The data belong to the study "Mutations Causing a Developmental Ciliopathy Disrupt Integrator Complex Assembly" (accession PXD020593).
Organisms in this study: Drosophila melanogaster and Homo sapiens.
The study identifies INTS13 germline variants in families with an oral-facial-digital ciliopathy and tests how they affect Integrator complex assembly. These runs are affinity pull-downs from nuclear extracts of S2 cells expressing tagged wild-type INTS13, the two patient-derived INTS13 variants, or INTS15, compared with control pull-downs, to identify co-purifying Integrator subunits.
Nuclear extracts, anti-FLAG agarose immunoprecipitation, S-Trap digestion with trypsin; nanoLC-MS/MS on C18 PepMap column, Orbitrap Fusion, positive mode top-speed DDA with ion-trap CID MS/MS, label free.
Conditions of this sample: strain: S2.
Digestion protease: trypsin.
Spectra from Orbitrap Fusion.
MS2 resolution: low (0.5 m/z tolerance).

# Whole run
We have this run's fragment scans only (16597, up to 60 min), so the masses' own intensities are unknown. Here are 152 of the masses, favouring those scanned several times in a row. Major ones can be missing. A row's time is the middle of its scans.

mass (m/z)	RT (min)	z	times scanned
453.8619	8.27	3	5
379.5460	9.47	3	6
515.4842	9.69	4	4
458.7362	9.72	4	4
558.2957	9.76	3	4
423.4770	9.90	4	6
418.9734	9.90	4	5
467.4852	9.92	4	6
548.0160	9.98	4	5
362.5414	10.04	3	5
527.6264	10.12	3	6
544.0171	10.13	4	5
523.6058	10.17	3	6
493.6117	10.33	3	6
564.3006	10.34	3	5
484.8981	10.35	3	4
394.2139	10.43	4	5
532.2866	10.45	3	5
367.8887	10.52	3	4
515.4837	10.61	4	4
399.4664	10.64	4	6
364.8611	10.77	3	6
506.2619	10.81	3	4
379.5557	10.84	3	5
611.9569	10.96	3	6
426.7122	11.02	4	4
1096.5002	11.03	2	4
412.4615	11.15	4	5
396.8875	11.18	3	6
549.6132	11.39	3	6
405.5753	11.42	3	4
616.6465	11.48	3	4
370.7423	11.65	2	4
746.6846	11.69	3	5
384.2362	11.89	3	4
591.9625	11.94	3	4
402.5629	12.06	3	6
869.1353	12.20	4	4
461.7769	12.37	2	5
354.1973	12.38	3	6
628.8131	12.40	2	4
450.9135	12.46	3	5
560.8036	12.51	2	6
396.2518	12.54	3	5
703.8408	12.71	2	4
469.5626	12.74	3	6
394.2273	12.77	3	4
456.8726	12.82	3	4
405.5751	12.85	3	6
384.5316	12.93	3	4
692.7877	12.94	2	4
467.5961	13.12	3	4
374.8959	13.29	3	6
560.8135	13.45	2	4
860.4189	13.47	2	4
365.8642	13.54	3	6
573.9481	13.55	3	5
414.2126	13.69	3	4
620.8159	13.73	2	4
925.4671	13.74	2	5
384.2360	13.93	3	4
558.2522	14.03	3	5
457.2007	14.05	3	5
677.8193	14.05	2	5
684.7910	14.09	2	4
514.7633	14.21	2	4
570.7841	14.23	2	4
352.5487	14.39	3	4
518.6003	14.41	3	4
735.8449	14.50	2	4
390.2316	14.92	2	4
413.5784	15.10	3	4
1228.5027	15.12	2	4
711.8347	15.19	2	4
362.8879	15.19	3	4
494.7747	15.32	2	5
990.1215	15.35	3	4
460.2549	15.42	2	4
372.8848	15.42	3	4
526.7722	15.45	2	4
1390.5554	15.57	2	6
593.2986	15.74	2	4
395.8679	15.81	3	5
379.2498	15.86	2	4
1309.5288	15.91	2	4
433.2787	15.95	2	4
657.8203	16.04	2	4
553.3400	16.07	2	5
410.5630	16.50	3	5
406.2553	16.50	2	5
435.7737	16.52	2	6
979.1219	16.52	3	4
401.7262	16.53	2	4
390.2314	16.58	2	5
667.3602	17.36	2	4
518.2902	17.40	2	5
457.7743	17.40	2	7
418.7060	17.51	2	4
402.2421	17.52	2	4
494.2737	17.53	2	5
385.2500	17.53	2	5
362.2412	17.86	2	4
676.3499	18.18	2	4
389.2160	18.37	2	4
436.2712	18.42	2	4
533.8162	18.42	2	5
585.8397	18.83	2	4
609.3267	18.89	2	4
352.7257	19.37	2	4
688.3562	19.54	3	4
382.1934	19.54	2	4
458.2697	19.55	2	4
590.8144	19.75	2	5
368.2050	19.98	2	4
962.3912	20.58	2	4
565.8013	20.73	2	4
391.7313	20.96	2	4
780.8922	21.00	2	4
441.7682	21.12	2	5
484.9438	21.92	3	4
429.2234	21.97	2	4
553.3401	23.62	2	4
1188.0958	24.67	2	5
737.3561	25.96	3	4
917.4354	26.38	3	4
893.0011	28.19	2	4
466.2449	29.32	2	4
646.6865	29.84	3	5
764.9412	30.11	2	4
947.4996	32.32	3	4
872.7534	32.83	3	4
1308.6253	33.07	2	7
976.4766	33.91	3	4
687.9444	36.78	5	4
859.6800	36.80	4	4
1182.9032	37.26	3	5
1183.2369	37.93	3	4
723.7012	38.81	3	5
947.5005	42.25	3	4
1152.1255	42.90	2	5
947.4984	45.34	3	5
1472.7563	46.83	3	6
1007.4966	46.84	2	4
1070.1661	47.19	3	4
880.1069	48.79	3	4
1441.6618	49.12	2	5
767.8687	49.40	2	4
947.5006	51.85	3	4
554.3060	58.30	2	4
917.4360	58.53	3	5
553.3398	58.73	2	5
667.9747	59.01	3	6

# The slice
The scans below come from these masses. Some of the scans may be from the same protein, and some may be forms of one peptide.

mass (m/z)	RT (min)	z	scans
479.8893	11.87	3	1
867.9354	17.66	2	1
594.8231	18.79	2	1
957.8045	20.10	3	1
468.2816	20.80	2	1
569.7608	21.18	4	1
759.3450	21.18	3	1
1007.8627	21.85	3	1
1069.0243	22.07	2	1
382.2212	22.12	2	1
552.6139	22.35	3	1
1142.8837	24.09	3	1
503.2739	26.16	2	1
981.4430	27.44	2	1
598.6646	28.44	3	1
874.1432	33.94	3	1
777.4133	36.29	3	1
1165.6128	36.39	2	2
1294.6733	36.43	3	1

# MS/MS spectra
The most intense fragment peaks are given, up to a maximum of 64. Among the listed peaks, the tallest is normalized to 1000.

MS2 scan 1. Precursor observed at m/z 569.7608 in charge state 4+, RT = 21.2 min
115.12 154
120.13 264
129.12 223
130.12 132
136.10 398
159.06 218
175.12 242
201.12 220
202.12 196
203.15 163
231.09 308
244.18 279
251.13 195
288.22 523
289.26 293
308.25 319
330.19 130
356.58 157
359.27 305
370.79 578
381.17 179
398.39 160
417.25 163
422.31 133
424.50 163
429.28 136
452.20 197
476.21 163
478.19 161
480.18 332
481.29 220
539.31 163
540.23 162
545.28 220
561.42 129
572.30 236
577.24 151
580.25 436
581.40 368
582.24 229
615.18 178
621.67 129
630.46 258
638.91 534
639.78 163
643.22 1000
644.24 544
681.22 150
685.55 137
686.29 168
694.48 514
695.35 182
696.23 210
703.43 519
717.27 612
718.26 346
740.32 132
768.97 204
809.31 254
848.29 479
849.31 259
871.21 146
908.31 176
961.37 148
What each peak is:
- Y immonium, 136.10
- a2, 159.06
- y1, 175.12
- b3, 244.18
- y2, 288.22
- y5 2+, 359.27
- b7 2+, 370.79
- b4, 381.17
- y3, 417.25
- b5, 480.18
- y4, 580.25
- y10 2+, 638.91
- b6, 643.22
- b6 isotope, 644.24
- y11 2+, 703.43
- y5, 717.27
- y5 isotope, 718.26
- b7, 740.32
- y12 2+, 768.97
- y6, 848.29
- y6 isotope, 849.31
- b8, 871.21
- y7, 961.37
Peptide: ADGHVYPMENSNLMHYEIR [99%]
From: Ada2a-containing complex component 3, isoform D (Atac3, M9NFF9)

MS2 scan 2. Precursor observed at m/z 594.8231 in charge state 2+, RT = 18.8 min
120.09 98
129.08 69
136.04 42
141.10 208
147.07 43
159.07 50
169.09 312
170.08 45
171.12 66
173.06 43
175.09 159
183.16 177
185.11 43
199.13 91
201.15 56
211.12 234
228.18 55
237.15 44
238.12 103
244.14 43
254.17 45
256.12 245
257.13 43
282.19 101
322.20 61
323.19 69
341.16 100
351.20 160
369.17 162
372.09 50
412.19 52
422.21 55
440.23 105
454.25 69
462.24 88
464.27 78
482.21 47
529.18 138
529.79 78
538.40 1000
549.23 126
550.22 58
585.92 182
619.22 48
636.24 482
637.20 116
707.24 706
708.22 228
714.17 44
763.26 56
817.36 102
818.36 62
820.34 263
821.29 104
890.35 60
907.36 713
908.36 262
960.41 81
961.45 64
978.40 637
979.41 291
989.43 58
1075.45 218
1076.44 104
What each peak is:
- y1, 175.09
- a2, 183.16
- b2, 211.12
- a3, 254.17
- y2-H2O, 256.12
- b3, 282.19
- a4, 341.16
- b4-H2O, 351.20
- b4, 369.17
- y4, 462.24
- b5-H2O, 464.27
- b5, 482.21
- y11-H2O 2+, 529.18
- y11 2+, 538.40
- y5, 549.23
- y5 isotope, 550.22
- prec-H2O 2+, 585.92
- y6-NH3, 619.22
- y6, 636.24
- y6 isotope, 637.20
- y7, 707.24
- y7 isotope, 708.22
- y8, 820.34
- y8 isotope, 821.29
- y9-NH3, 890.35
- y9, 907.36
- y9 isotope, 908.36
- y10-H2O, 960.41
- y10, 978.40
- y10 isotope, 979.41
- y11, 1075.45
- y11 isotope, 1076.44
Peptide: IPASLASSGMVR [99%]
From: Ada2a-containing complex component 3, isoform D (Atac3, M9NFF9)

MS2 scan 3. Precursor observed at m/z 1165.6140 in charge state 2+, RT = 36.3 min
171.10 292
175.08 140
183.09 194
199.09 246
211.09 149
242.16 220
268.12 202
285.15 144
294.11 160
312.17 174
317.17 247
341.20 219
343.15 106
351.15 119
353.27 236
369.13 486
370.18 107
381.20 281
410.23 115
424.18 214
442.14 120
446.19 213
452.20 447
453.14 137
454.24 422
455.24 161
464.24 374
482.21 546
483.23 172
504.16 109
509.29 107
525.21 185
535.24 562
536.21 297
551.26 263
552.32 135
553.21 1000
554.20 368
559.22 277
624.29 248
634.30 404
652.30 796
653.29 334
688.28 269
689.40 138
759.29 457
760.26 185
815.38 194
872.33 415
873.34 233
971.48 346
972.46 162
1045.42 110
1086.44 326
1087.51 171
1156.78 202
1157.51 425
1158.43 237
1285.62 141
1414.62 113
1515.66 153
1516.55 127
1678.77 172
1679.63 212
What each peak is:
- a2, 171.10
- y1, 175.08
- b2, 199.09
- b3-H2O, 294.11
- b3, 312.17
- y3, 317.17
- a4, 341.20
- b4-H2O, 351.15
- b4, 369.13
- b4 isotope, 370.18
- y4, 446.19
- a5, 454.24
- b5-H2O, 464.24
- b5, 482.21
- b5 isotope, 483.23
- a6, 525.21
- b6-H2O, 535.24
- b6, 553.21
- b6 isotope, 554.20
- y5, 559.22
- a7, 624.29
- b7-H2O, 634.30
- b7, 652.30
- b7 isotope, 653.29
- y6, 688.28
- y6 isotope, 689.40
- y7, 759.29
- y7 isotope, 760.26
- b8, 815.38
- y8, 872.33
- y8 isotope, 873.34
- y9, 971.48
- y9 isotope, 972.46
- b10, 1045.42
- y10, 1086.44
- y10 isotope, 1087.51
- prec-H2O 2+, 1156.78
- y11, 1157.51
- y11 isotope, 1158.43
- y12, 1285.62
- y13, 1414.62
- y14, 1515.66
- y14 isotope, 1516.55
- y15, 1678.77
- y15 isotope, 1679.63
Peptide: TPIGLAVYTEQADVLAELEAAR [99%]
From: Ada2a-containing complex component 3, isoform D (Atac3, M9NFF9)

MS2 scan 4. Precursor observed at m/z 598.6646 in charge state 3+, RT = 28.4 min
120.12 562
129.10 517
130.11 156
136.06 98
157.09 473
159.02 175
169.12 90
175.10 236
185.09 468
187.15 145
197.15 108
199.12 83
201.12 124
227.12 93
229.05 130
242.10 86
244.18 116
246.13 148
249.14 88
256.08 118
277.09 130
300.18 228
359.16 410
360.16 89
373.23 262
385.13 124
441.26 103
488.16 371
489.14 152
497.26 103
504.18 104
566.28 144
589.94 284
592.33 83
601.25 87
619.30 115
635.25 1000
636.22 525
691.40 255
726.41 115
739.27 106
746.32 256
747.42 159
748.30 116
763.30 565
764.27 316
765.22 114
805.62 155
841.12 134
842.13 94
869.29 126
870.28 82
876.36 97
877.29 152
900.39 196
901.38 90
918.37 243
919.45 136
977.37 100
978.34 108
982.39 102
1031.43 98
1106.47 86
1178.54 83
What each peak is:
- F immonium, 120.12
- a2 or y1-H2O, 157.09
- y1, 175.10
- b2, 185.09
- y2-NH3, 229.05
- y2, 246.13
- b3, 300.18
- y3, 359.16
- y3 isotope, 360.16
- a4, 385.13
- y4, 488.16
- y5, 635.25
- y5 isotope, 636.22
- y11 2+, 691.40
- y6-NH3, 746.32
- y6-NH3 isotope, 747.42
- y6, 763.30
- y6 isotope, 764.27
- y13 2+, 805.62
- y14 2+, 841.12
- y7, 876.36
- b8-H2O, 900.39
- b8-H2O isotope, 901.38
- b8, 918.37
- b8 isotope, 919.45
- y8, 977.37
- b9, 1031.43
- y9, 1106.47
Peptide: LADIKFETLQFEIAR [99%]
From: Regulatory protein zeste (prod, Q7JNE1)

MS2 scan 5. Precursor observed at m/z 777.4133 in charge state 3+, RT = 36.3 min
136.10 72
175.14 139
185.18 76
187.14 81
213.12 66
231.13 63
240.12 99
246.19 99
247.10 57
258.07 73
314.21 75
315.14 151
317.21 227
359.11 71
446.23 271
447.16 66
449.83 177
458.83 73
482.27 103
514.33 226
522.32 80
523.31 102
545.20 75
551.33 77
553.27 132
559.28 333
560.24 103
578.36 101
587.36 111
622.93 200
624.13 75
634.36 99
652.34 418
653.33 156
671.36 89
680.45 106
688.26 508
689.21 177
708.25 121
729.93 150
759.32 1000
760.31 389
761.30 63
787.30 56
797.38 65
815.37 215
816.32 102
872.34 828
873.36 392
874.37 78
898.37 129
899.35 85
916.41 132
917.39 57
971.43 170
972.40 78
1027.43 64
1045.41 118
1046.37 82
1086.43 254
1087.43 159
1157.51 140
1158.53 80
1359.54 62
Same neutral mass as scan 3, in a different charge state and at about the same time. Recurring here: that scan's y4, y5, y6, y7, y8, y9, y10 and y11.
What each peak is:
- Y immonium, 136.10
- y1, 175.14
- y2, 246.19
- y3, 317.21
- y4, 446.23
- y4 isotope, 447.16
- b9 2+, 458.83
- b5, 482.27
- b10 2+, 523.31
- b6, 553.27
- y5, 559.28
- y5 isotope, 560.24
- b11-H2O 2+, 578.36
- b11 2+, 587.36
- b12 2+, 622.93
- y12-H2O 2+ or b7-H2O, 634.36
- b7, 652.34
- b7 isotope, 653.33
- b13 2+, 680.45
- y6, 688.26
- y6 isotope, 689.21
- y13 2+, 708.25
- b14 2+, 729.93
- y7, 759.32
- y7 isotope, 760.31
- a8, 787.30
- b8-H2O, 797.38
- b8, 815.37
- b8 isotope, 816.32
- y8, 872.34
- y8 isotope, 873.36
- b9-H2O, 898.37
- b9-H2O isotope, 899.35
- b9, 916.41
- b9 isotope, 917.39
- y9, 971.43
- b10-H2O, 1027.43
- b10, 1045.41
- b10 isotope, 1046.37
- y10, 1086.43
- y10 isotope, 1087.43
- y11, 1157.51
- y11 isotope, 1158.53
- b13, 1359.54
Peptide: TPIGLAVYTEQADVLAELEAAR [90%]; alternatively PTIGLAVYTEQADVLAELEAAR [10%]
The order of two neighbouring residues is in doubt.
From: Ada2a-containing complex component 3, isoform D (Atac3, M9NFF9)

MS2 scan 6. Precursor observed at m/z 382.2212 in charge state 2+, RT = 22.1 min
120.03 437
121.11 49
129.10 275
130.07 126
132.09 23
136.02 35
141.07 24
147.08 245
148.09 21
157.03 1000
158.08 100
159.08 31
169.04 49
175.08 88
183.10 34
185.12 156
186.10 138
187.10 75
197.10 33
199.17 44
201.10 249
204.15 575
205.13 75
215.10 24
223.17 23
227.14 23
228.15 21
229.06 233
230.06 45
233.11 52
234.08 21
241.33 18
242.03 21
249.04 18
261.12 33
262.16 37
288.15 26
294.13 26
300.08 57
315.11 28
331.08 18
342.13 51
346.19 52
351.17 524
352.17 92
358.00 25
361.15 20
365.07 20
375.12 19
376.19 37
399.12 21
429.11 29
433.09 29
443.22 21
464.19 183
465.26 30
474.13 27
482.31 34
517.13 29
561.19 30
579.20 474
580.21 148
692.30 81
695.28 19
What each peak is:
- F immonium, 120.03
- y1-H2O, 129.10
- y1, 147.08
- a2, 157.03
- b2, 185.12
- y2, 204.15
- b3, 300.08
- y3, 351.17
- y3 isotope, 352.17
- y4, 464.19
- y4 isotope, 465.26
- y5, 579.20
- y5 isotope, 580.21
- y6, 692.30
Peptide: ALDLFGK [99%]
From: Regulatory protein zeste (prod, Q7JNE1)

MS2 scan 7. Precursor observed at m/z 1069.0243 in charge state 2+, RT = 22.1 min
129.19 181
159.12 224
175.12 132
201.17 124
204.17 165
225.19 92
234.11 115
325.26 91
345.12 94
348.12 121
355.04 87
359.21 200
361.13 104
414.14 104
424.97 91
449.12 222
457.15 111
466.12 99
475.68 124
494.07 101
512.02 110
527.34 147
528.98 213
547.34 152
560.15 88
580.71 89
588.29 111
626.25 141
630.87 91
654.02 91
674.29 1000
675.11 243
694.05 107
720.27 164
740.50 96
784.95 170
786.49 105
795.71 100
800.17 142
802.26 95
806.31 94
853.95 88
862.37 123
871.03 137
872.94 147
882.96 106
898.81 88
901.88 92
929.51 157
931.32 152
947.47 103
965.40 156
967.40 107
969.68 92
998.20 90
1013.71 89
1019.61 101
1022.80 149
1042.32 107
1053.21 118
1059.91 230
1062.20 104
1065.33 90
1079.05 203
What each peak is:
- y2, 204.17
- y4, 348.12
- b4, 359.21
- y5, 449.12
- b6, 547.34
- b7-H2O, 626.25
- y7, 674.29
- y7 isotope, 675.11
- y8, 802.26
- y9, 965.40
- y19 2+, 998.20
- prec-H2O 2+, 1059.91
Peptide: AAESSTPTSLLNYQPQTGSGK [99%]
From: Uncharacterized protein, isoform A (Sag1, Q9VDN4)

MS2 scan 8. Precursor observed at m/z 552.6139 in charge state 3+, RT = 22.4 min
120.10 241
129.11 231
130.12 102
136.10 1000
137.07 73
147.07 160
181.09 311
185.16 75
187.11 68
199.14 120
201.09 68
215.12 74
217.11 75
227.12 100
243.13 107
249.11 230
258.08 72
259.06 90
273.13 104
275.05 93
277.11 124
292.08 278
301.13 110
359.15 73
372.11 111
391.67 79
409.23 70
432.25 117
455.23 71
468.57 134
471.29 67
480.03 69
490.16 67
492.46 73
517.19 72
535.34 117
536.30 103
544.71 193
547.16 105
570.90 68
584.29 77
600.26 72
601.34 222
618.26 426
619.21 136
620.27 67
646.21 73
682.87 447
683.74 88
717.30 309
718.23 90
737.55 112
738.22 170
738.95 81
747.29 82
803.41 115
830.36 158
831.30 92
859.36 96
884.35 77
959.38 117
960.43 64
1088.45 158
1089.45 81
What each peak is:
- y1-H2O, 129.11
- Y immonium, 136.10
- y1, 147.07
- y2-H2O, 258.08
- y2-NH3, 259.06
- b2-NH3, 275.05
- b2, 292.08
- y6 2+, 359.15
- y3, 432.25
- b3, 455.23
- y8-H2O 2+, 471.29
- y9 2+, 544.71
- y4, 547.16
- y5-H2O, 600.26
- y10 2+, 601.34
- y5, 618.26
- y5 isotope, 619.21
- y11 2+, 682.87
- y6, 717.30
- y6 isotope, 718.23
- y7, 830.36
- y7 isotope, 831.30
- y8, 959.38
- y8 isotope, 960.43
- y9, 1088.45
- y9 isotope, 1089.45
Peptide: YQYLEELVADREK [99%]
From: REPTOR-binding partner (REPTOR-BP, Q9VL14)

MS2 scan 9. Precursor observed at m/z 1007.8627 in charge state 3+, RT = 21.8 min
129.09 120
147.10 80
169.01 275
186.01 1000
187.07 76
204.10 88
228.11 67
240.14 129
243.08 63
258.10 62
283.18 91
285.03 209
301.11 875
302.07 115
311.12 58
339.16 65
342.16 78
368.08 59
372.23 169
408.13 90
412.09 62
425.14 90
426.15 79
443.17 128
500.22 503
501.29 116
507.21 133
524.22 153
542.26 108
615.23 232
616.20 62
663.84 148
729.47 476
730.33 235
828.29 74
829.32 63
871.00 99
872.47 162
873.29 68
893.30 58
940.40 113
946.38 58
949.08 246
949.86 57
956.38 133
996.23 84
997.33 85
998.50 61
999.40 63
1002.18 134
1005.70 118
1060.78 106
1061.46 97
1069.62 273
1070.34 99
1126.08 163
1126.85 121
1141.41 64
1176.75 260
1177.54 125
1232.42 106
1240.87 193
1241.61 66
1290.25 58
What each peak is:
- y1-H2O, 129.09
- y1, 147.10
- b2-NH3, 169.01
- b2, 186.01
- y2, 204.10
- y3-H2O, 283.18
- b3, 285.03
- y3, 301.11
- b4, 342.16
- y4, 372.23
- b5-H2O or y5-H2O, 425.14
- y5 or b5, 443.17
- y6, 500.22
- y6 isotope, 501.29
- b6-H2O, 524.22
- b6, 542.26
- y7, 615.23
- y7 isotope, 616.20
- y8, 729.47
- y8 isotope, 730.33
- y9, 828.29
- y20 2+, 871.00
- y30 3+, 946.38
- y21 2+, 949.08
- y11, 956.38
- prec-H2O 3+, 1002.18
- y22 2+, 1005.70
- y23 2+, 1069.62
- y24 2+, 1126.08
- y13, 1141.41
- y25 2+, 1176.75
- y26 2+, 1240.87
Peptide: GQVGTVQTIQLRPSLSAGSGQGAVNN(deam)GAAPGK [70%]
From: Ada2a-containing complex component 3, isoform D (Atac3, M9NFF9), if the peptide is right

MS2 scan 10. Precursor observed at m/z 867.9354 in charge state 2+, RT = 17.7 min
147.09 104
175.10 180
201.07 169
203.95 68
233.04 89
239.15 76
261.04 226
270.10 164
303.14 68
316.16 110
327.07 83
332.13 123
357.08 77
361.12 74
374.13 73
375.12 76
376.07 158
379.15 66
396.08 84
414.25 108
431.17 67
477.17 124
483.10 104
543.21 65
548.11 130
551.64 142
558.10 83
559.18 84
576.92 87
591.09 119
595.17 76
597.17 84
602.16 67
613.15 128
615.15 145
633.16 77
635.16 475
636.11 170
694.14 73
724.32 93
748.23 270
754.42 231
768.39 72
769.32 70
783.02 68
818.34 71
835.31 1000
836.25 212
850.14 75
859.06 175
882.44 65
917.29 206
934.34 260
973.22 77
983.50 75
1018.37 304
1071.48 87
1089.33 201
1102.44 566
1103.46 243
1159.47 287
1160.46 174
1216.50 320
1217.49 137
What each peak is:
- a2, 147.09
- y1 or b2, 175.10
- b3-H2O, 270.10
- b4-H2O, 357.08
- b4, 375.12
- y3, 376.07
- y4, 477.17
- y5, 548.11
- y11 2+, 551.64
- b7-H2O, 558.10
- b8-H2O, 615.15
- b8, 633.16
- y6, 635.16
- y6 isotope, 636.11
- y16 2+, 724.32
- y7, 748.23
- y8-NH3, 818.34
- y8, 835.31
- y8 isotope, 836.25
- prec-H2O 2+, 859.06
- b11-H2O, 882.44
- y9, 934.34
- y11, 1102.44
- y11 isotope, 1103.46
- y12, 1159.47
- y12 isotope, 1160.46
- y13, 1216.50
- y13 isotope, 1217.49
Peptide: SSLSGSGGPAVSISATNSR [99%]
From: Simjang, isoform E (simj, M9PF79)

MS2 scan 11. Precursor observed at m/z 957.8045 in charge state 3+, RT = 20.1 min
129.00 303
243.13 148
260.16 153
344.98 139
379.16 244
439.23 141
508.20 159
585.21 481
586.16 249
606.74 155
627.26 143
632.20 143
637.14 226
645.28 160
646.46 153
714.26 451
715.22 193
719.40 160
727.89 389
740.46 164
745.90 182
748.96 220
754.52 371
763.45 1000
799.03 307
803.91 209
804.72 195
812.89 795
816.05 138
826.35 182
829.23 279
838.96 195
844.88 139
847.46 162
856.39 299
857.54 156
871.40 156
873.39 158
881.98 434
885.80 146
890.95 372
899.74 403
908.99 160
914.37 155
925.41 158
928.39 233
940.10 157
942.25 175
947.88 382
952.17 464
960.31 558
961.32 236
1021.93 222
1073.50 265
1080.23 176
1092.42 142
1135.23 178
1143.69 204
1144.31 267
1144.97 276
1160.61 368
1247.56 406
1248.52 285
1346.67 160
What each peak is:
- y1-H2O, 129.00
- y2, 260.16
- b3, 379.16
- b4, 508.20
- y5, 585.21
- y5 isotope, 586.16
- b10 2+, 606.74
- b5, 637.14
- y6, 714.26
- y6 isotope, 715.22
- b12 2+, 727.89
- y20 3+, 745.90
- b13 2+, 763.45
- b14-H2O 2+, 803.91
- b14 2+, 812.89
- y7, 829.23
- b15-H2O 2+, 847.46
- b15 2+, 856.39
- b16-H2O 2+, 890.95
- b16 2+, 899.74
- b17-H2O 2+ or b17-NH3 2+, 947.88
- y8, 960.31
- y8 isotope, 961.32
- b18 2+, 1021.93
- y9, 1073.50
- b9-H2O, 1092.42
- b20 2+, 1144.31
- y10, 1160.61
- y11, 1247.56
- y11 isotope, 1248.52
- y12, 1346.67
Peptide: KLHEESEKETNEAVSSIMDEPEVIK [99%]
From: a variant or close relative of Ada2a-containing complex component 3, isoform D (Atac3, M9NFF9)

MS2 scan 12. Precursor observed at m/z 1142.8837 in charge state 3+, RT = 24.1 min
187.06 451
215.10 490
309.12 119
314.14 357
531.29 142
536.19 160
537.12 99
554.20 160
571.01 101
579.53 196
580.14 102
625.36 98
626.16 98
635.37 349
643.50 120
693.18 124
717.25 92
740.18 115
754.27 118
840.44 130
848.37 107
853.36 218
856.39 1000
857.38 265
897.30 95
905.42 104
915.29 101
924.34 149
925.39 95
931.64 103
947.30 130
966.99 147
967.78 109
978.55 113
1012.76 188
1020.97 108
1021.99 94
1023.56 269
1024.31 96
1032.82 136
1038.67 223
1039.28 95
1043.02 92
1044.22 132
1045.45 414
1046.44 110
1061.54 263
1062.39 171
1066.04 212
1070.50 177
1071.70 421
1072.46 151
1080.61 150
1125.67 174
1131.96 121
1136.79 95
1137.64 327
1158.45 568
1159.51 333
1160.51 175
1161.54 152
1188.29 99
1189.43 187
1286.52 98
What each peak is:
- a2, 187.06
- b2, 215.10
- b3, 314.14
- y9 2+, 531.29
- y5, 625.36
- y6, 754.27
- y7, 853.36
- y15 2+, 856.39
- y8, 924.34
- y8 isotope, 925.39
- y17 2+, 978.55
- y18 2+, 1043.02
- y9, 1061.54
- y9 isotope, 1062.39
- y28 3+, 1071.70
- prec-H2O 3+, 1136.79
- y10, 1158.45
- y10 isotope, 1159.51
- y11, 1286.52
Peptide: TIVVDNTSFEHVEEDPQTVQPHAVEYVTSR [90%]
From: Regulatory protein zeste (prod, Q7JNE1)

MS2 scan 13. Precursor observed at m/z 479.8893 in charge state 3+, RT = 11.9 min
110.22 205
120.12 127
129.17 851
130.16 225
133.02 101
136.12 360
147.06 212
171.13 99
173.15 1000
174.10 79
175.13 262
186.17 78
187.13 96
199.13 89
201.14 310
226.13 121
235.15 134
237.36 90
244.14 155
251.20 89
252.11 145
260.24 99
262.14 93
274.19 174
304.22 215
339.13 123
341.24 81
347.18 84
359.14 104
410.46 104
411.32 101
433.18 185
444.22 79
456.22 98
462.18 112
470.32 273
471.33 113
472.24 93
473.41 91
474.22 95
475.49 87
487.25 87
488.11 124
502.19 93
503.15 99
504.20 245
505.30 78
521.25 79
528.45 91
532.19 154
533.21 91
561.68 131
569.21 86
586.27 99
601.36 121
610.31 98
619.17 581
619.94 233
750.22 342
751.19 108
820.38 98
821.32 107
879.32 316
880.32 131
What each peak is:
- a2, 173.15
- y1, 175.13
- b2, 201.14
- y2, 304.22
- b7 2+, 410.46
- y3, 433.18
- b9 2+, 503.15
- y8 2+, 504.20
- y4, 532.19
- y9 2+, 561.68
- y5, 619.17
- y6, 750.22
- y6 isotope, 751.19
- y7, 879.32
- y7 isotope, 880.32
Peptide: TVDDKEMSVEER [99%]
From: Ada2a-containing complex component 3, isoform D (Atac3, M9NFF9)

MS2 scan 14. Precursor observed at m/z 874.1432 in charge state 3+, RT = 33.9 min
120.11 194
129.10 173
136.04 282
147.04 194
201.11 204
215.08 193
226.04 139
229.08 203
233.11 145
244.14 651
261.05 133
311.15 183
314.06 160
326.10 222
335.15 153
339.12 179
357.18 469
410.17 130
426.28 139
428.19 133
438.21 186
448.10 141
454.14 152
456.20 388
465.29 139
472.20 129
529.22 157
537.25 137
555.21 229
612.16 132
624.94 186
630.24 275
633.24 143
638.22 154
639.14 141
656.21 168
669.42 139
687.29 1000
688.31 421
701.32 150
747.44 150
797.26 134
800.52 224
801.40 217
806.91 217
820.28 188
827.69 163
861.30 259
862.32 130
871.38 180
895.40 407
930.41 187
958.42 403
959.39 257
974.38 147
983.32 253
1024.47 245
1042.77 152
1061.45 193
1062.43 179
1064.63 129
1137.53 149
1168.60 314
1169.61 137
What each peak is:
- y1, 147.04
- b2-H2O, 226.04
- b2, 244.14
- y3, 335.15
- b3-H2O, 339.12
- b3, 357.18
- b4-H2O, 438.21
- y4, 448.10
- b4, 456.20
- b5-H2O, 537.25
- b5, 555.21
- b6, 656.21
- y7, 687.29
- y7 isotope, 688.31
- y15 2+, 747.44
- y8, 800.52
- y9, 871.38
- y10, 958.42
- y10 isotope, 959.39
- y12, 1168.60
- y12 isotope, 1169.61
Peptide: ENLVVTPTSVSPNNPLSAIPAALTSK [99%]
From: Simjang, isoform E (simj, M9PF79)

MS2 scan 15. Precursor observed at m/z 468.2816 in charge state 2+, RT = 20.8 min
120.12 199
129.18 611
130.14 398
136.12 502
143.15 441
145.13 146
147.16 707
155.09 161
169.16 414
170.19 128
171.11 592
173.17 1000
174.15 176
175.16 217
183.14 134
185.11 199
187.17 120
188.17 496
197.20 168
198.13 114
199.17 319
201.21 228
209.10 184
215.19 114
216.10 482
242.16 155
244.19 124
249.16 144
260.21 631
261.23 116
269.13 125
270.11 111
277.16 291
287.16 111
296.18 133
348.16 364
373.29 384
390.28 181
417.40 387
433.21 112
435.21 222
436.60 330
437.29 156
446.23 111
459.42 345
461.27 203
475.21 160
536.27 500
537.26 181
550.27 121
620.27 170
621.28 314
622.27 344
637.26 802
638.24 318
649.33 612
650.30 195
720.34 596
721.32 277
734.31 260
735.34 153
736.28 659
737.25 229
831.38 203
What each peak is:
- y1-H2O, 129.18
- Y immonium, 136.12
- y1, 147.16
- a2, 188.17
- b2, 216.10
- y2-H2O, 242.16
- y2, 260.21
- b3-H2O, 269.13
- b3, 287.16
- y3, 373.29
- prec-H2O 2+, 459.42
- y4, 536.27
- y4 isotope, 537.26
- y5, 649.33
- y5 isotope, 650.30
- y6, 720.34
- y6 isotope, 721.32
Peptide: NTALYILK [95%]
From: Ada2a-containing complex component 3, isoform D (Atac3, M9NFF9)

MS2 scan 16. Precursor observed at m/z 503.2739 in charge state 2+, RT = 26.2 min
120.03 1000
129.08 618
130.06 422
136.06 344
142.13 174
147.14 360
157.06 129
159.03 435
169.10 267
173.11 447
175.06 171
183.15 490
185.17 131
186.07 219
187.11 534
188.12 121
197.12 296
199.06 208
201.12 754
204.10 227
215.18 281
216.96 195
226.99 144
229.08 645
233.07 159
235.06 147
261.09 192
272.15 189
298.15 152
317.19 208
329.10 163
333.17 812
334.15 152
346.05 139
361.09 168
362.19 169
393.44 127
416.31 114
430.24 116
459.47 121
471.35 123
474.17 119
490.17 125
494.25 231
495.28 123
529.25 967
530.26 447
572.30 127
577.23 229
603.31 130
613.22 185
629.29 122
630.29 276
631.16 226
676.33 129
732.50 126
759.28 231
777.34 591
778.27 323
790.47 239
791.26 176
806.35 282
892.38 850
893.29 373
What each peak is:
- F immonium, 120.03
- y1-H2O, 129.08
- y1, 147.14
- W immonium, 159.03
- a2, 201.12
- b2, 229.08
- y2, 333.17
- prec-H2O 2+, 494.25
- y4, 529.25
- y4 isotope, 530.26
- y5, 630.29
- y6, 777.34
- y6 isotope, 778.27
- y7, 892.38
- y7 isotope, 893.29
Peptide: IDFTPVWK [99%]
From: Simjang, isoform E (simj, M9PF79)

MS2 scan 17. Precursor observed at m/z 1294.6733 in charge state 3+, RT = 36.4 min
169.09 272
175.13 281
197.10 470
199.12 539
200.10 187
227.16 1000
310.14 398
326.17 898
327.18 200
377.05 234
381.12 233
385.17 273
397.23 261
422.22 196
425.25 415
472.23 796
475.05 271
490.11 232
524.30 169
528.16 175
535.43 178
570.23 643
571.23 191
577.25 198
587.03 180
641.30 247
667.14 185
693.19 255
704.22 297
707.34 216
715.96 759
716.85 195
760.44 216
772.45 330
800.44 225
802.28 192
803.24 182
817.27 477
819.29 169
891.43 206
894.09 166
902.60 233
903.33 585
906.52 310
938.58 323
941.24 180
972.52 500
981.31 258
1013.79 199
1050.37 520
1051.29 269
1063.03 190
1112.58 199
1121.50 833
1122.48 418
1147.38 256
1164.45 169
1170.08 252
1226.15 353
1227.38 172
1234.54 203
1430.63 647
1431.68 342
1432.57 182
What each peak is: no ion series assigned
Peptide: not identified

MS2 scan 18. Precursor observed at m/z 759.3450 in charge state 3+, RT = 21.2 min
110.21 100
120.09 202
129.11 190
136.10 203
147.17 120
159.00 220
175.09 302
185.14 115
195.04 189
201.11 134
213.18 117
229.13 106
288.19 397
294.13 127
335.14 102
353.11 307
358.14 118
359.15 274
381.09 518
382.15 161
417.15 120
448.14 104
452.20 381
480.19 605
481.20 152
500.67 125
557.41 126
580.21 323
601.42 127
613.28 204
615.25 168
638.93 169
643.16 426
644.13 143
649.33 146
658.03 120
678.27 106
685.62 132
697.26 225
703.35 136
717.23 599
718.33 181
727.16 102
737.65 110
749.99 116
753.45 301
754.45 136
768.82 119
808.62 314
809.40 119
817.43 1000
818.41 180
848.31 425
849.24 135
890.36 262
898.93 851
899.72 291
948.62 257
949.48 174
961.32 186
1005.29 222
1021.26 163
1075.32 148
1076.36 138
The same neutral mass as scan 1, in a different charge state and at about the same time. The peaks in common include that scan's y4, y5, y5 2+, y6, y7, y10 2+, y11 2+ and y12 2+.
What each peak is:
- Y immonium, 136.10
- a2, 159.00
- y1, 175.09
- y2, 288.19
- a4, 353.11
- y5 2+, 359.15
- b4, 381.09
- b4 isotope, 382.15
- y3, 417.15
- b5, 480.19
- b5 isotope, 481.20
- b9 2+, 500.67
- y4, 580.21
- b11 2+, 601.42
- a6, 615.25
- y10 2+, 638.93
- b6, 643.16
- b6 isotope, 644.13
- b12-H2O 2+, 649.33
- y11 2+, 703.35
- y5, 717.23
- y5 isotope, 718.33
- prec-H2O 3+, 753.45
- y12 2+, 768.82
- y13 2+, 817.43
- y6, 848.31
- y6 isotope, 849.24
- y14 2+, 898.93
- y15 2+, 948.62
- y7, 961.32
- y8, 1075.32
Peptide: ADGHVYPMENSNLMHYEIR [99%]
From: Ada2a-containing complex component 3, isoform D (Atac3, M9NFF9)

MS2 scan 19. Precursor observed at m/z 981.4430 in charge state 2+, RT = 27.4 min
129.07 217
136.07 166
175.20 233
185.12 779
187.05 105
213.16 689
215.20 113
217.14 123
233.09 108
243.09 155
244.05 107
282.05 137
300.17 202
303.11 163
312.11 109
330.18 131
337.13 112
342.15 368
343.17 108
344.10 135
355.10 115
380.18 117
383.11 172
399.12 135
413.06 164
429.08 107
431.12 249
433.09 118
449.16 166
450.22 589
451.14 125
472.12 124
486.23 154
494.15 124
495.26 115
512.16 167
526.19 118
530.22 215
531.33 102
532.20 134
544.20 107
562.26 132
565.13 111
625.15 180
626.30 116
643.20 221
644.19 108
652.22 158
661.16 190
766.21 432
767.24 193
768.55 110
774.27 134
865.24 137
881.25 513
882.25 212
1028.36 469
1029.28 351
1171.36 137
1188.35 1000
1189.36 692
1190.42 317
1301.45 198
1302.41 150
What each peak is:
- y1, 175.20
- a2, 185.12
- b2, 213.16
- y2, 303.11
- b3, 342.15
- b4, 429.08
- y3-NH3, 433.09
- y3, 450.22
- y3 isotope, 451.14
- b5-H2O, 512.16
- b5, 530.22
- b5 isotope, 531.33
- y4, 565.13
- b6-H2O, 643.20
- b6-H2O isotope, 644.19
- y5, 652.22
- b6, 661.16
- y6, 766.21
- y6 isotope, 767.24
- b7, 774.27
- y7, 881.25
- y7 isotope, 882.25
- y8, 1028.36
- y8 isotope, 1029.28
- y9-NH3, 1171.36
- y9, 1188.35
- y9 isotope, 1189.36
- y10, 1301.45
- y10 isotope, 1302.41
Peptide: VLESTMIC(cam)FDNSDFQR [99%]
From: 26S proteasome non-ATPase regulatory subunit 4 (Rpn10, P55035)

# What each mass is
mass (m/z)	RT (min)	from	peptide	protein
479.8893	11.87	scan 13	TVDDKEMSVEER	Atac3
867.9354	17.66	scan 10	SSLSGSGGPAVSISATNSR	simj
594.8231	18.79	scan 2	IPASLASSGMVR	Atac3
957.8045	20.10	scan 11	KLHEESEKETNEAVSSIMDEPEVIK	a variant or close relative of Atac3
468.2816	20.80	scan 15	NTALYILK	Atac3
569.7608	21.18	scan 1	ADGHVYPMENSNLMHYEIR	Atac3
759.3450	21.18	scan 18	ADGHVYPMENSNLMHYEIR	Atac3
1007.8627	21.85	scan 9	GQVGTVQTIQLRPSLSAGSGQGAVNN(deam)GAAPGK (uncertain)	Atac3, if the peptide is right
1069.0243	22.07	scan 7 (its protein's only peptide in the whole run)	AAESSTPTSLLNYQPQTGSGK	Sag1 (rests on one peptide)
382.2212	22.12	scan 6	ALDLFGK	prod
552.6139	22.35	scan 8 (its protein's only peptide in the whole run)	YQYLEELVADREK	REPTOR-BP (rests on one peptide)
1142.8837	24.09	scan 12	TIVVDNTSFEHVEEDPQTVQPHAVEYVTSR	prod
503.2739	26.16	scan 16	IDFTPVWK	simj
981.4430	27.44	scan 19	VLESTMIC(cam)FDNSDFQR	Rpn10
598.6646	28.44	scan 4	LADIKFETLQFEIAR	prod
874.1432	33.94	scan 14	ENLVVTPTSVSPNNPLSAIPAALTSK	simj
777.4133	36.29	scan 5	TPIGLAVYTEQADVLAELEAAR	Atac3
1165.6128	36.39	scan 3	TPIGLAVYTEQADVLAELEAAR	Atac3
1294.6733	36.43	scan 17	unknown	-

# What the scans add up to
- Scans 1, 2, 3, 5, 11, 13, 15 and 18: 6 peptides of Ada2a-containing complex component 3, isoform D (Atac3, M9NFF9) or of its close relatives. Scan 9 may belong here too.
- Scans 4, 6 and 12: 3 peptides of Regulatory protein zeste (prod, Q7JNE1). These scans cover residues 104-110, 201-230 and 317-331 of its 346 residues.
- Scans 10, 14 and 16: 3 peptides of Simjang, isoform E (simj, M9PF79). These scans cover residues 222-247, 269-287 and 499-506 of its 937 residues.